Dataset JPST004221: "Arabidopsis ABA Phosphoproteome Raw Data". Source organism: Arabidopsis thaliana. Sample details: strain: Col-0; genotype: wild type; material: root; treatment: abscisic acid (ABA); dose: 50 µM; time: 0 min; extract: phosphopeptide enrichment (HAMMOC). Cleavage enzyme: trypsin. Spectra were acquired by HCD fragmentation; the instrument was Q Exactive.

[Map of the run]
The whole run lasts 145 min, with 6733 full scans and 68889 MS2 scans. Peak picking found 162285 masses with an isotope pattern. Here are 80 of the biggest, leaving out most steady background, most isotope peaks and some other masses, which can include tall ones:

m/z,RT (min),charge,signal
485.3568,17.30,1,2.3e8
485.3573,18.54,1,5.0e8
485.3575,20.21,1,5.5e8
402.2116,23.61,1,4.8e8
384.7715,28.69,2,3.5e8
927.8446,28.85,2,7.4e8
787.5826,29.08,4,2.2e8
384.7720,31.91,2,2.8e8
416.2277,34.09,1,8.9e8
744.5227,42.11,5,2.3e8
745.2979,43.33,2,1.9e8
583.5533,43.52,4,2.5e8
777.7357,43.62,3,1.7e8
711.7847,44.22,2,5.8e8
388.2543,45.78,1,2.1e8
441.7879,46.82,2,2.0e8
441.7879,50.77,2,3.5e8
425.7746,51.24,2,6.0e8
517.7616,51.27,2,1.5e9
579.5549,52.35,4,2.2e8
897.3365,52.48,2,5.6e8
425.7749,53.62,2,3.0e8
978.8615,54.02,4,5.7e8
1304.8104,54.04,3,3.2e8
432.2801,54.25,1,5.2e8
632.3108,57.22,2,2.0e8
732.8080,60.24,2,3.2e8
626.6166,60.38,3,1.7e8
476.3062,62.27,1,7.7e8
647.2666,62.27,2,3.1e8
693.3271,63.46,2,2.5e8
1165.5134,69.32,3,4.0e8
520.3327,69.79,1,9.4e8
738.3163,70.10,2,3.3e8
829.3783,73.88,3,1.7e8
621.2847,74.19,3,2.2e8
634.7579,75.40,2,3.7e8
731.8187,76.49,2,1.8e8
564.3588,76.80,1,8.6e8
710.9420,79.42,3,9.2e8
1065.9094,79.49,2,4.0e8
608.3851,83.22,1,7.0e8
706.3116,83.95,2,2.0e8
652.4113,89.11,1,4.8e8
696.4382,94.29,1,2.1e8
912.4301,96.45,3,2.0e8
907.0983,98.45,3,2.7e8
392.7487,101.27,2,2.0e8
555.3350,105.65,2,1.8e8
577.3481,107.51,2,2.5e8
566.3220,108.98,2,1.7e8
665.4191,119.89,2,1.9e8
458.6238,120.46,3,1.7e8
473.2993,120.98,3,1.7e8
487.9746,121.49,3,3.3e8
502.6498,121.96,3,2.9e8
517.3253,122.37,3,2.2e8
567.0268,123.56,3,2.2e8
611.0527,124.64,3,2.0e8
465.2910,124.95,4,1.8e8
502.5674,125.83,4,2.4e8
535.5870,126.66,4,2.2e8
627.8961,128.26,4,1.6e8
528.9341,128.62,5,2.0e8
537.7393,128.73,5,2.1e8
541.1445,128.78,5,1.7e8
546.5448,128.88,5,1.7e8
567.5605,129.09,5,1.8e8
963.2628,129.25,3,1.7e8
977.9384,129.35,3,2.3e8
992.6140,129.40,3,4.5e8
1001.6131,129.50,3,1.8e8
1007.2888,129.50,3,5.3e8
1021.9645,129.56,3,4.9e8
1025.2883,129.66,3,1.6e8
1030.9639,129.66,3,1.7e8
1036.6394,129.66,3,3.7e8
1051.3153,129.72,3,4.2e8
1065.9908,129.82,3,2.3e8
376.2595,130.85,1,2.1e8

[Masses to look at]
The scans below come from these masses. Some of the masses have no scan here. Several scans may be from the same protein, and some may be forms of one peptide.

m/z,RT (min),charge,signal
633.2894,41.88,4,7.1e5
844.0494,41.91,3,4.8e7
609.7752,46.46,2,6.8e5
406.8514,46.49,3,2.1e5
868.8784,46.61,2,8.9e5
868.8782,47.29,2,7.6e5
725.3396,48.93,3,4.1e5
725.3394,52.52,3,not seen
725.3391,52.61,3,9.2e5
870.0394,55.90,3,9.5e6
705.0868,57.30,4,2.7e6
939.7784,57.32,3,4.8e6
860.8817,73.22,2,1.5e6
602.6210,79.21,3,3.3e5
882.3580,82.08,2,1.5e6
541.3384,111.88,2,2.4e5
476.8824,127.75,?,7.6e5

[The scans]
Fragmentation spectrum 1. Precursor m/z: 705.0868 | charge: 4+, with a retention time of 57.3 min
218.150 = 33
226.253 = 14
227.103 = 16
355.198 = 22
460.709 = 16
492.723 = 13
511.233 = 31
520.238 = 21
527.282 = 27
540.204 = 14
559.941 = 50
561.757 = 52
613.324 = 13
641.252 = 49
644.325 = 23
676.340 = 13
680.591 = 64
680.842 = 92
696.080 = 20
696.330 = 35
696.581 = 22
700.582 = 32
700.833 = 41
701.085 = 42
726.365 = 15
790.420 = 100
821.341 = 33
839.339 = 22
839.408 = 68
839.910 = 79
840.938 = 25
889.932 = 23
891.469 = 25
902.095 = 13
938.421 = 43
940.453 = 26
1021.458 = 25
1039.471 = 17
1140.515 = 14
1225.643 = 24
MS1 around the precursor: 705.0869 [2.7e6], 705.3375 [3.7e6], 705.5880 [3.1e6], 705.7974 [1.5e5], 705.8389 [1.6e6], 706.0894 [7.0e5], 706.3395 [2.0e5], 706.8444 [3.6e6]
Best hit: (+42.01)-ASDSHTPTVTTPEKPLENKVS(+79.97)EEAK
Match confidence: 0.99
Protein: Neurofilament protein-like protein (At3g05900, F4J9K9)
Assignments:
  218.150 y2
  227.103 PE internal
  355.198 PEK internal
  460.709 b9-18(2+)
  492.723 y8(2+)
  511.233 b10-18(2+)
  520.238 b10(2+)
  540.204 b5
  559.941 y14(3+)
  561.757 b11-18(2+)
  613.324 y11-98(2+)
  641.252 b6
  644.325 y6-98
  680.591 precursor-98(4+)
  680.842 precursor-98(4+) 13C
  700.582 precursor-18(4+)
  700.833 precursor-17(4+)
  701.085 precursor-17(4+) 13C
  726.365 y12(2+)
  790.420 y14-98(2+)
  821.341 b8-18
  839.408 y14(2+)
  839.910 y14(2+) 13C
  840.938 y15-98(2+)
  889.932 y15(2+)
  891.469 y16-98(2+)
  902.095 y24(3+)
  938.421 b9
  940.453 y16(2+)
  1021.458 b10-18
  1039.471 b10
  1140.515 b11
  1225.643 y11-98

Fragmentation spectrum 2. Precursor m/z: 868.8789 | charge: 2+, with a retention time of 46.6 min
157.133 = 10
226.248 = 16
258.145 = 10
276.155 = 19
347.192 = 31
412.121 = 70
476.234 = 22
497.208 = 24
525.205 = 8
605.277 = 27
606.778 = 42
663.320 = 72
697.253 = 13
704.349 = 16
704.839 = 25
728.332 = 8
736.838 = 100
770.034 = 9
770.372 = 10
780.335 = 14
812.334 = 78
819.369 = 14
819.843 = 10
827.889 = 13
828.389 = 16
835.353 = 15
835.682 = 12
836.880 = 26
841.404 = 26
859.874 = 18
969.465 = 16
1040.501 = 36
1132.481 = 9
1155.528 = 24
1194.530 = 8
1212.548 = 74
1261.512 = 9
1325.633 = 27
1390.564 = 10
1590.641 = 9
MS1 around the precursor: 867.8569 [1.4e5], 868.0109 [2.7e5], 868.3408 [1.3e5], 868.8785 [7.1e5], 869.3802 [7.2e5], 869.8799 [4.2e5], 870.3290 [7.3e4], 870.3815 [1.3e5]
Best hit: IC(+47.98)M(+15.99)LGDAQHVEEAEK
Match confidence: 0.90
Protein: Large ribosomal subunit protein uL1z (RPL10AA, Q8VZB9) (or a close relative)
Assignments:
  258.145 y2-18
  276.155 y2
  347.192 y3
  412.121 b3
  476.234 y4
  497.208 a4
  525.205 b4
  605.277 y5
  606.778 y11(2+)
  663.320 y12(2+)
  697.253 b6
  704.349 y6
  704.839 y13-64(2+)
  736.838 y13(2+)
  780.335 y14-64(2+)
  812.334 y14(2+)
  836.880 precursor-64(2+)
  841.404 y7
  859.874 precursor-18(2+)
  969.465 y8
  1040.501 y9
  1132.481 b10
  1155.528 y10
  1194.530 y11-18
  1212.548 y11
  1261.512 b11
  1325.633 y12
  1390.564 b12
  1590.641 b14

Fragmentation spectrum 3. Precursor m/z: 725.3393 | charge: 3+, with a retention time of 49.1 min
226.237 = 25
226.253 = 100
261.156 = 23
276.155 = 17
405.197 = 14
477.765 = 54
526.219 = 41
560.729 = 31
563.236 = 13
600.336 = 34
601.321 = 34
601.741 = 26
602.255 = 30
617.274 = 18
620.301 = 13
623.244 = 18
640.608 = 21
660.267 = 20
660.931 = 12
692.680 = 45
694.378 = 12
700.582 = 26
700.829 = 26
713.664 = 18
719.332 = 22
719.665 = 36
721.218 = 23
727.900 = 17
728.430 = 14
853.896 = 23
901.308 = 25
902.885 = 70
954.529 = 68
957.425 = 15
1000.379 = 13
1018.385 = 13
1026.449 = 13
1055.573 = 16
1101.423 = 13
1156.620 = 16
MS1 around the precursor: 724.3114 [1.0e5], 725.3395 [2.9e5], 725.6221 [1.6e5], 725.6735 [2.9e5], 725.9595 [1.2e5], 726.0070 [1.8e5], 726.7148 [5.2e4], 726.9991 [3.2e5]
Best hit: (+42.01)-ASDS(+79.97)HTPTVTTPEKPLENK
Match confidence: 0.30
Other possibilities: (+42.01)-ASDSHT(+79.97)PTVTTPEKPLENK (confidence 0.30); (+42.01)-AS(+79.97)DSHTPTVTTPEKPLENK (confidence 0.30)
Protein: Neurofilament protein-like protein (At3g05900, F4J9K9)
Assignments (best match):
  261.156 y2
  477.765 y8(2+)
  600.336 y5
  601.741 b11-18(2+)
  620.301 y16(3+)
  623.244 b6-98
  692.680 precursor-98(3+)
  694.378 PEKPLE internal
  719.332 precursor-18(3+)
  719.665 precursor-17(3+)
  721.218 b6
  728.430 y6
  901.308 b8-18
  954.529 y8
  957.425 b17(2+)
  1000.379 b9-18
  1018.385 b9
  1055.573 y9
  1101.423 b10-18
  1156.620 y10

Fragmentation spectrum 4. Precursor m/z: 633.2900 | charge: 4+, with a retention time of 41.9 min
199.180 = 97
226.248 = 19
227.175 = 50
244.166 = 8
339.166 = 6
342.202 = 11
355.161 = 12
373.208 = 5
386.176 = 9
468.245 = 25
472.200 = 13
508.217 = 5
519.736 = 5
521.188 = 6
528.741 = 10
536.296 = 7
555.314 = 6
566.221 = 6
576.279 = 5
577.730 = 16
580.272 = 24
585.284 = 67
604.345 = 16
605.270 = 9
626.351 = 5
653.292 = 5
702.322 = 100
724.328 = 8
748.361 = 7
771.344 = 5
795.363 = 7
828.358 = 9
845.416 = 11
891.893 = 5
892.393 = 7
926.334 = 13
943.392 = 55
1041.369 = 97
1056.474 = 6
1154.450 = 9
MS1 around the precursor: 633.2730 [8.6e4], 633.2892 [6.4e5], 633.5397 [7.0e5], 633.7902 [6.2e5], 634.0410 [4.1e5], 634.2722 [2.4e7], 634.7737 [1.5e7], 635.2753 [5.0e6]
Best hit: HVVDEPANEEKPSESSAALS(+79.97)PEK
Match confidence: 0.90
Protein: Neurofilament protein-like protein (At3g05900, F4J9K9)
Assignments:
  339.166 b6(2+)
  373.208 y3
  555.314 y5-98
  580.272 b5
  626.351 y6-98
  653.292 y5
  724.328 y6
  748.361 b7
  795.363 y7
  891.893 y16(2+)
  892.393 y16(2+) 13C

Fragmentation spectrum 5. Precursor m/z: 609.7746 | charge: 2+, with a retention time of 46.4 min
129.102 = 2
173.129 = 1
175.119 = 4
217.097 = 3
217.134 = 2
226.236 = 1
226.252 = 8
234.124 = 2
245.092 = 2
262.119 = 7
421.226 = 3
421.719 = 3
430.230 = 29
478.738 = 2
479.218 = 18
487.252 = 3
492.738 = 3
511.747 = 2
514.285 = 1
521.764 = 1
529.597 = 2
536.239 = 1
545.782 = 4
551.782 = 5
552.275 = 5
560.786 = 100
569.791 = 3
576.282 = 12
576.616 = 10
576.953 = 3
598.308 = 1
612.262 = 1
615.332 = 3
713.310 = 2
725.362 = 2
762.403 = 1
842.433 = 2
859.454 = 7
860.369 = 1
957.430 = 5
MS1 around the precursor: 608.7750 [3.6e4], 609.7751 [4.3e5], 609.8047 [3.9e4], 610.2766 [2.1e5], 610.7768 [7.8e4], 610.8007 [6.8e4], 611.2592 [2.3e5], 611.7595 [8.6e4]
Best hit: FNPFTGS(+79.97)GRR
Match confidence: 0.98
Protein: hypothetical protein (At2g21270, A0A5S9WZU6)
Assignments:
  175.119 y1
  234.124 a2
  245.092 b2-17
  262.119 b2
  430.230 y8-98(2+)
  479.218 y8(2+)
  487.252 y9-98(2+)
  514.285 y5-98
  536.239 y9(2+)
  560.786 precursor-98(2+)
  612.262 y5
  615.332 y6-98
  713.310 y6
  762.403 y7-98
  859.454 y8-98
  860.369 y7
  957.430 y8

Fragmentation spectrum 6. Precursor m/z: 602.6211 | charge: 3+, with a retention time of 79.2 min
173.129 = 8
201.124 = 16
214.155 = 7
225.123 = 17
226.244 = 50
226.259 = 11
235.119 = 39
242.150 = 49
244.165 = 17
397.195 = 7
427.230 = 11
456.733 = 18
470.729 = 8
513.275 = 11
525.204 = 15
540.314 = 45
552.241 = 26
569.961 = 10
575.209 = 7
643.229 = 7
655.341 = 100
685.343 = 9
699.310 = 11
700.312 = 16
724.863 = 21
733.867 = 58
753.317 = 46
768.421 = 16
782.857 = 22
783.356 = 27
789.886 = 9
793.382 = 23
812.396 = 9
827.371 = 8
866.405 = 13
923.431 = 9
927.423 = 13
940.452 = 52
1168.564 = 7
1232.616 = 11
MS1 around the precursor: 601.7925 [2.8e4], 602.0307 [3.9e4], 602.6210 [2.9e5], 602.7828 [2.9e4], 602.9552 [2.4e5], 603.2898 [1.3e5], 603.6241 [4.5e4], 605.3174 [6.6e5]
Best hit: LQPHTTDFLDIS(+79.97)NPK
Match confidence: 0.99
Protein: hypothetical protein (At2g21270, A0A5S9WZU6)
Assignments:
  214.155 a2
  225.123 b2-17
  235.119 PH internal
  242.150 b2
  244.165 y2
  397.195 b7(2+)
  427.230 y4-98
  470.729 b8(2+)
  525.204 y4
  540.314 y5-98
  552.241 PHTTD internal
  569.961 precursor-98(3+)
  655.341 y6-98
  685.343 y12-98(2+)
  699.310 PHTTDF internal
  733.867 y13-98(2+)
  753.317 y6
  768.421 y7-98
  782.857 y13(2+)
  783.356 y13(2+) 13C
  793.382 b7
  866.405 y7
  923.431 b8-17
  940.452 b8
  1168.564 b10
  1232.616 y11-98

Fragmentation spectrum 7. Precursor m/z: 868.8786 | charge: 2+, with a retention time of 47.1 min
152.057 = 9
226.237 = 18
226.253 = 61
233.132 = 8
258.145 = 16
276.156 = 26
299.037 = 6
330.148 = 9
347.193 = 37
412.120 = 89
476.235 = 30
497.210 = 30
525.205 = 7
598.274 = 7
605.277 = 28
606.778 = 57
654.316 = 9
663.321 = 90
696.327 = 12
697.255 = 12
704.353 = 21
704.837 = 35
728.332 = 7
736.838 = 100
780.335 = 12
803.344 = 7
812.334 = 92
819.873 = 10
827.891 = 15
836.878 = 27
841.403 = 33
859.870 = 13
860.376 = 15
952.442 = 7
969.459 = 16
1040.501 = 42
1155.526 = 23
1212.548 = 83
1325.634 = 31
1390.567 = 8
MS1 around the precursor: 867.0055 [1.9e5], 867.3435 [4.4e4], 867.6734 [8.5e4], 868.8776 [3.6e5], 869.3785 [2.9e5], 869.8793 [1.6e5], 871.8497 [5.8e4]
Same precursor as scan 2. The peaks in common include scan 2's y9, y10, y11, y11(2+), y12, y12(2+), y13(2+) and y14(2+).
Best hit: IC(+47.98)M(+15.99)LGDAQHVEEAEK
Match confidence: 0.90
Protein: Large ribosomal subunit protein uL1z (RPL10AA, Q8VZB9) (or a close relative)
Assignments:
  258.145 y2-18
  276.156 y2
  299.037 C(+47.98)M(+15.99) internal
  347.193 y3
  412.120 b3
  476.235 y4
  497.210 a4
  525.205 b4
  605.277 y5
  606.778 y11(2+)
  654.316 y12-18(2+)
  663.321 y12(2+)
  697.255 b6
  704.353 y6
  704.837 y13-64(2+)
  736.838 y13(2+)
  780.335 y14-64(2+)
  812.334 y14(2+)
  836.878 precursor-64(2+)
  841.403 y7
  859.870 precursor-18(2+)
  860.376 precursor-18(2+) 13C
  952.442 y8-17
  969.459 y8
  1040.501 y9
  1155.526 y10
  1212.548 y11
  1325.634 y12
  1390.567 b12

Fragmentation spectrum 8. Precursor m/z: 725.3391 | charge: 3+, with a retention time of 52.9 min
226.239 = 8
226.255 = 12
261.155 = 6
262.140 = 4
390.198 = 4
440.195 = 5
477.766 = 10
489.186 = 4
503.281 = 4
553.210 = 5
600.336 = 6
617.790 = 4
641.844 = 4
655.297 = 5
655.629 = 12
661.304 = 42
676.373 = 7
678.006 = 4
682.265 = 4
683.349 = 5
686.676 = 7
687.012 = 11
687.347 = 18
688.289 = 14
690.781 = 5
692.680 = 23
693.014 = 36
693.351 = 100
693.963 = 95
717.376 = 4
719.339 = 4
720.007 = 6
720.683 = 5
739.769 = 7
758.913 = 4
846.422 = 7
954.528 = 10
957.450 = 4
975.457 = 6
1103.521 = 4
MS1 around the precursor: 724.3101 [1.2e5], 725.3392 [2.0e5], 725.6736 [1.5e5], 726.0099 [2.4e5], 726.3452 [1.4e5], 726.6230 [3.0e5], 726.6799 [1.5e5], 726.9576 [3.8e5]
Best hit: (+42.01)-ASDSHTPTVTT(+79.97)PEKPLENK
Match confidence: 0.50
Other possibilities: (+42.01)-ASDSHT(+79.97)PTVTTPEKPLENK (confidence 0.20); (+42.01)-ASDSHTPTVT(+79.97)TPEKPLENK (confidence 0.10); something unlisted (confidence 0.20)
Protein: Neurofilament protein-like protein (At3g05900, F4J9K9), if the peptide is right
Assignments (best match):
  261.155 y2
  390.198 y3
  477.766 y8(2+)
  503.281 y4
  600.336 y5
  692.680 precursor-98(3+)
  693.014 precursor-98(3+) 13C
  719.339 precursor-18(3+)
  954.528 y8

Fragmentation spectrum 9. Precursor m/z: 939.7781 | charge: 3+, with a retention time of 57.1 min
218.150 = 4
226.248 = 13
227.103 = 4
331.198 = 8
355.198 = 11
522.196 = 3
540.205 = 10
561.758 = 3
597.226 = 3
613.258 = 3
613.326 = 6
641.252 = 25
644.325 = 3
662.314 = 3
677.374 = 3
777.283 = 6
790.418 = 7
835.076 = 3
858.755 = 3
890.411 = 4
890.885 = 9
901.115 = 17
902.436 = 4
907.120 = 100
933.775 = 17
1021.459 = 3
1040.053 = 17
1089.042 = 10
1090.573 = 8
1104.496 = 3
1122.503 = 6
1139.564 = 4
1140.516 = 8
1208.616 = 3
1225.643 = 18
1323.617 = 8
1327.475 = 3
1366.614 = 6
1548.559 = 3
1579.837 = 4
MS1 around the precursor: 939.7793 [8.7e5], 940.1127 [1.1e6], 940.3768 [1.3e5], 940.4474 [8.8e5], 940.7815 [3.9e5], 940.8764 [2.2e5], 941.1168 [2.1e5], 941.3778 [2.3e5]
Same neutral mass as scan 1, in a different charge state and at about the same time. The peaks in common include that scan's b5, b6, b11 and y2.
Best hit: (+42.01)-ASDSHTPTVTTPEKPLENKVS(+79.97)EEAK
Match confidence: 0.90
Protein: Neurofilament protein-like protein (At3g05900, F4J9K9)
Assignments:
  218.150 y2
  227.103 PE internal
  355.198 PEK internal
  522.196 b5-18
  540.205 b5
  561.758 b11-18(2+)
  613.258 a6
  613.326 y11-98(2+)
  641.252 b6
  644.325 y6-98
  662.314 y11(2+)
  677.374 y12-98(2+)
  790.418 y14-98(2+)
  907.120 precursor-98(3+)
  933.775 precursor-18(3+)
  1021.459 b10-18
  1040.053 y19-98(2+)
  1089.042 y19(2+)
  1090.573 y20-98(2+)
  1122.503 b11-18
  1139.564 y20(2+)
  1140.516 b11
  1225.643 y11-98
  1323.617 y11
  1366.614 b13
  1579.837 y14-98

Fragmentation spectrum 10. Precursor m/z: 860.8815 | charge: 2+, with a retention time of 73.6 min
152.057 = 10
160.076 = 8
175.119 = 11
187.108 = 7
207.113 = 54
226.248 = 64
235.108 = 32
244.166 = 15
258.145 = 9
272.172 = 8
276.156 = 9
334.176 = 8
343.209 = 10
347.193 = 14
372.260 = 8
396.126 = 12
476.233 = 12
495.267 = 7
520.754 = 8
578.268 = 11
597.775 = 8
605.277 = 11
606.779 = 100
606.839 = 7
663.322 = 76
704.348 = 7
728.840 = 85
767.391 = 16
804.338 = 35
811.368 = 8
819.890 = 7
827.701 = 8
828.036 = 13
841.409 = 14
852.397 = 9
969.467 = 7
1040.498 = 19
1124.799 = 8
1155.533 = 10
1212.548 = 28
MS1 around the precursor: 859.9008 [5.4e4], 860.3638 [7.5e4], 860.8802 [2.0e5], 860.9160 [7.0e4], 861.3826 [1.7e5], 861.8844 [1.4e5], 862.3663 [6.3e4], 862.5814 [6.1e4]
Relative to scan 7, the neutral mass is about 15.99 Da lighter. Recurring here: scan 7's y6, y7, y8, y9, y10, y11, y11(2+) and y12(2+). Shifted by that mass, divided by the ion's charge: that scan's b3 to 396.126, y13(2+) to 728.840, y14(2+) to 804.338.
Best hit: IC(+47.98)MLGDAQHVEEAEK
Match confidence: 0.90
Protein: Large ribosomal subunit protein uL1z (RPL10AA, Q8VZB9) (or a close relative)
Assignments:
  258.145 y2-18
  276.156 y2
  347.193 y3
  396.126 b3
  476.233 y4
  520.754 y9(2+)
  578.268 y10(2+)
  597.775 y11-18(2+)
  605.277 y5
  606.779 y11(2+)
  663.322 y12(2+)
  704.348 y6
  728.840 y13(2+)
  804.338 y14(2+)
  841.409 y7
  969.467 y8
  1040.498 y9
  1155.533 y10
  1212.548 y11

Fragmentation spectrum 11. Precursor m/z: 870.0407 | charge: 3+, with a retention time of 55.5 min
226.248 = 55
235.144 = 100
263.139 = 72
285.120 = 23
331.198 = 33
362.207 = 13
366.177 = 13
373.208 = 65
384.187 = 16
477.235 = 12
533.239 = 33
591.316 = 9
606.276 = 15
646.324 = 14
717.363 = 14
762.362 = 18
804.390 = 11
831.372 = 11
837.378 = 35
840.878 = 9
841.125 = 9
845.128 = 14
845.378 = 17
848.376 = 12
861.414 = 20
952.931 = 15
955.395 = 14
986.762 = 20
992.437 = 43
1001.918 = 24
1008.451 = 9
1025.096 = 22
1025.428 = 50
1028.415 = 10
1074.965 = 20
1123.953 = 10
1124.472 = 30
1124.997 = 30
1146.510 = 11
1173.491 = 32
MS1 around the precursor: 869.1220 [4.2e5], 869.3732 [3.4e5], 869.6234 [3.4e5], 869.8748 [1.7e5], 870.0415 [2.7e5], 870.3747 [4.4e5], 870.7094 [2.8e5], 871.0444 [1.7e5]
Best hit: YVVDEPSKDETTSES(+79.97)GSALC(+57.02)PEK
Match confidence: 0.80
Other possibilities: YVVDEPSKDETTS(+79.97)ESGSALC(+57.02)PEK (confidence 0.10)
Protein: Neurofilament protein-like protein (At3g05900, F4J9K9)
Assignments (best match):
  235.144 a2
  263.139 b2
  362.207 b3
  373.208 y3
  477.235 b4
  533.239 y4
  606.276 b5
  646.324 y5
  717.363 y6
  804.390 y7
  837.378 precursor-98(3+)
  861.414 y8
  952.931 y18-98(2+)
  1001.918 y18(2+)
  1028.415 y9
  1074.965 y20-98(2+)
  1123.953 y20(2+)
  1146.510 y11-98
  1173.491 y21(2+)

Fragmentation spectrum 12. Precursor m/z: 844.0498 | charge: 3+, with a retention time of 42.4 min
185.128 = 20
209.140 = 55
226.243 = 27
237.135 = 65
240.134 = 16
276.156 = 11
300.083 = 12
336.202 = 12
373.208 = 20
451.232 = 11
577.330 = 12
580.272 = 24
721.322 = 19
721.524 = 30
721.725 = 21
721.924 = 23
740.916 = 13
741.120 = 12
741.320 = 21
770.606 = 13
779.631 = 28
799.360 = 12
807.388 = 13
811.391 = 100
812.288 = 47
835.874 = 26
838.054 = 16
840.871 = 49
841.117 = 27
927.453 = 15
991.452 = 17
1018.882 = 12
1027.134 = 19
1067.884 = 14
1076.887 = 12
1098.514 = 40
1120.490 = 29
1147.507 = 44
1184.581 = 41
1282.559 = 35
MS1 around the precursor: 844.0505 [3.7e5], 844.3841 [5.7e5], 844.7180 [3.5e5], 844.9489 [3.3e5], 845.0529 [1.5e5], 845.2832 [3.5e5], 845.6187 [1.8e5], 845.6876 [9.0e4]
Best hit: HVVDEPANEEKPSESSAALS(+79.97)PEK
Match confidence: 0.50
Other possibilities: HVVDEPANEEKPSES(+79.97)SAALSPEK (confidence 0.20); HVVDEPANEEKPSESS(+79.97)AALSPEK (confidence 0.15); something unlisted (confidence 0.15)
Protein: Neurofilament protein-like protein (At3g05900, F4J9K9)
Assignments (best match):
  185.128 AL internal
  209.140 a2
  237.135 b2
  276.156 y2
  336.202 b3
  373.208 y3
  451.232 b4
  580.272 b5
  811.391 precursor-98(3+)
  838.054 precursor-18(3+)
  991.452 b9
  1098.514 y21-98(2+)
  1120.490 b10
  1147.507 y21(2+)
  1184.581 y12-98
  1282.559 y12

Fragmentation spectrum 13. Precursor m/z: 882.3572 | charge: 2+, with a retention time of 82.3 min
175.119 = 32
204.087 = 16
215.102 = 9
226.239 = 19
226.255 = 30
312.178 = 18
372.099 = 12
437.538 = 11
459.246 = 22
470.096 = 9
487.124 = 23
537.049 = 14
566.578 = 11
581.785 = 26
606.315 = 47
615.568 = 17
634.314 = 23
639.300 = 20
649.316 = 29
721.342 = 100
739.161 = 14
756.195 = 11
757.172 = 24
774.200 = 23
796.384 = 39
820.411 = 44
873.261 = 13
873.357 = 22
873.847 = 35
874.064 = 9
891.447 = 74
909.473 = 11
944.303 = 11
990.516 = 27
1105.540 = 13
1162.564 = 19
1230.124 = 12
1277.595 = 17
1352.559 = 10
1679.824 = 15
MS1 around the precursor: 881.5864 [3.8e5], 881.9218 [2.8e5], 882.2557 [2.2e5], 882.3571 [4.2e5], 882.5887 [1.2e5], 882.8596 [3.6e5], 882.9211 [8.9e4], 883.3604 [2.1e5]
Best hit: no peptide assigned

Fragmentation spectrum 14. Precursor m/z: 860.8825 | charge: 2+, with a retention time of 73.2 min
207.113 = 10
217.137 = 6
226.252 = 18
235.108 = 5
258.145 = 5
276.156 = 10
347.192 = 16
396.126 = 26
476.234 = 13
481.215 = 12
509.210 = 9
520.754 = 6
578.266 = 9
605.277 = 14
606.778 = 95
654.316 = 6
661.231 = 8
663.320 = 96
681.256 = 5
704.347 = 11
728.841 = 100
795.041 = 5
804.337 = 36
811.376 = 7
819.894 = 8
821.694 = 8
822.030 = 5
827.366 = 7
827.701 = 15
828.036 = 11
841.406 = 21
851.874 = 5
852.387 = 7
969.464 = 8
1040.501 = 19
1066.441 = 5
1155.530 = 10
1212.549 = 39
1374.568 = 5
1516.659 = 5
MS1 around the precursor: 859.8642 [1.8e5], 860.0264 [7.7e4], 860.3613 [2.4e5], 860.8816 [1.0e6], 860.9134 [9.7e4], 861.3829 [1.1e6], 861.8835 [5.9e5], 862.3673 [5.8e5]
The same precursor as scan 10 and at about the same time. Recurring here: scan 10's y9(2+), y10, y10(2+), y11, y11(2+), y12(2+), y13(2+) and y14(2+).
Best hit: IC(+47.98)MLGDAQHVEEAEK
Match confidence: 0.90
Protein: Large ribosomal subunit protein uL1z (RPL10AA, Q8VZB9) (or a close relative)
Assignments:
  258.145 y2-18
  276.156 y2
  347.192 y3
  396.126 b3
  476.234 y4
  481.215 a4
  509.210 b4
  520.754 y9(2+)
  578.266 y10(2+)
  605.277 y5
  606.778 y11(2+)
  654.316 y12-18(2+)
  663.320 y12(2+)
  681.256 b6
  704.347 y6
  728.841 y13(2+)
  804.337 y14(2+)
  841.406 y7
  851.874 precursor-18(2+)
  969.464 y8
  1040.501 y9
  1155.530 y10
  1212.549 y11
  1374.568 b12

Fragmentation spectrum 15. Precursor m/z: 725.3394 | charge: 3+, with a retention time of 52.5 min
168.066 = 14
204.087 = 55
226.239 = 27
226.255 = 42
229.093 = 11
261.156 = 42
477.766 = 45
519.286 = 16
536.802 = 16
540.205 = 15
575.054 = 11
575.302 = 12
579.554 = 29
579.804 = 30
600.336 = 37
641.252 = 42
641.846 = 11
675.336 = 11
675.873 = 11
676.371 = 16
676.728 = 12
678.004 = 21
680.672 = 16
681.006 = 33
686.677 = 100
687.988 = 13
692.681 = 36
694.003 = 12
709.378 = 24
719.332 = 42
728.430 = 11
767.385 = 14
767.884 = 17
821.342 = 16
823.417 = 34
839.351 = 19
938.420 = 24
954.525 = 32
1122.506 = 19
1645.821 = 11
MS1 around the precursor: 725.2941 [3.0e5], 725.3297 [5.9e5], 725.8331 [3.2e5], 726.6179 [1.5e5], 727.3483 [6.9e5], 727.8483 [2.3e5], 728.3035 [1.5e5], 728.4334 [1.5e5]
Relative to scan 9, this peptide measures about 643.32 Da lighter. Recurring here: that scan's b5 and b6. Moved by the same mass, divided by the ion's charge: scan 9's y19(2+) to 767.385 (y13(2+) here).
Best hit: (+42.01)-ASDSHTPTVTT(+79.97)PEKPLENK
Match confidence: 0.95
Protein: Neurofilament protein-like protein (At3g05900, F4J9K9)
Assignments:
  261.156 y2
  477.766 y8(2+)
  519.286 y9-98(2+)
  540.205 b5
  600.336 y5
  641.252 b6
  692.681 precursor-98(3+)
  719.332 precursor-18(3+)
  728.430 y6
  767.385 y13(2+)
  767.884 y13(2+) 13C
  821.342 b8-18
  839.351 b8
  938.420 b9
  954.525 y8
  1122.506 b11-98

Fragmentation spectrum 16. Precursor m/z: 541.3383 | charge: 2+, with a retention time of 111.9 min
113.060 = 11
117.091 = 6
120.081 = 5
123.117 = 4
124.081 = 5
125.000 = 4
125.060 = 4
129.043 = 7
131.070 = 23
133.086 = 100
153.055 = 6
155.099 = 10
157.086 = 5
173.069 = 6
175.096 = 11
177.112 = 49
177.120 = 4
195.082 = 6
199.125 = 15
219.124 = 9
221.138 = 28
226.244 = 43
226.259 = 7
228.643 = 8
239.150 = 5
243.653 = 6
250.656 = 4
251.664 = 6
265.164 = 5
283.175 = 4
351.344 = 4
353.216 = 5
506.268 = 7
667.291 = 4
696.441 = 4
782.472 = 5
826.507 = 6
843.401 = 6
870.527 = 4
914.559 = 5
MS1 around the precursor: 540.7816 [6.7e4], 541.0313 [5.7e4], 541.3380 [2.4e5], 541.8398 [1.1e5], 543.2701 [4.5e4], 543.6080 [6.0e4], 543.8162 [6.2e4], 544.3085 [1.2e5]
Best hit: none found

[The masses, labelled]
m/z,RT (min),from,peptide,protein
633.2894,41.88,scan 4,HVVDEPANEEKPSESSAALS(+79.97)PEK,Neurofilament protein-like protein (F4J9K9)
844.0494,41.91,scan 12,HVVDEPANEEKPSESSAALS(+79.97)PEK (site uncertain),Neurofilament protein-like protein (F4J9K9)
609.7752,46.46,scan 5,FNPFTGS(+79.97)GRR,hypothetical protein (A0A5S9WZU6)
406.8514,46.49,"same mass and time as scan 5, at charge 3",FNPFTGS(+79.97)GRR,hypothetical protein (A0A5S9WZU6)
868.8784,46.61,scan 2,IC(+47.98)M(+15.99)LGDAQHVEEAEK,RPL10AA (or a close relative)
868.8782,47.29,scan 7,IC(+47.98)M(+15.99)LGDAQHVEEAEK,RPL10AA (or a close relative)
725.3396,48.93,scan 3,(+42.01)-ASDS(+79.97)HTPTVTTPEKPLENK (site uncertain),Neurofilament protein-like protein (F4J9K9)
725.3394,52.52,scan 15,(+42.01)-ASDSHTPTVTT(+79.97)PEKPLENK,Neurofilament protein-like protein (F4J9K9)
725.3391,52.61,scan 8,(+42.01)-ASDSHTPTVTT(+79.97)PEKPLENK (uncertain),"Neurofilament protein-like protein (F4J9K9), if the peptide is right"
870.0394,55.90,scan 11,YVVDEPSKDETTSES(+79.97)GSALC(+57.02)PEK (site uncertain),Neurofilament protein-like protein (F4J9K9)
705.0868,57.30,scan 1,(+42.01)-ASDSHTPTVTTPEKPLENKVS(+79.97)EEAK,Neurofilament protein-like protein (F4J9K9)
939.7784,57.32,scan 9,(+42.01)-ASDSHTPTVTTPEKPLENKVS(+79.97)EEAK,Neurofilament protein-like protein (F4J9K9)
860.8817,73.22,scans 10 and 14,IC(+47.98)MLGDAQHVEEAEK,RPL10AA (or a close relative)
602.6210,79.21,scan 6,LQPHTTDFLDIS(+79.97)NPK,hypothetical protein (A0A5S9WZU6)
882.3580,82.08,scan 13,unlabelled,-
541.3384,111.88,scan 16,unlabelled,-
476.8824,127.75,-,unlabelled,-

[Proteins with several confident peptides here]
- Scans 1, 3, 4, 9, 11, 12 and 15: 4 peptides of Neurofilament protein-like protein (At3g05900, F4J9K9). These scans cover residues 2-26, 354-376 and 412-434 of its 673 residues. Scan 8 may belong here too.
- Scans 5 and 6: 2 peptides of hypothetical protein (At2g21270, A0A5S9WZU6). These scans cover residues 115-129 and 216-225 of its 319 residues.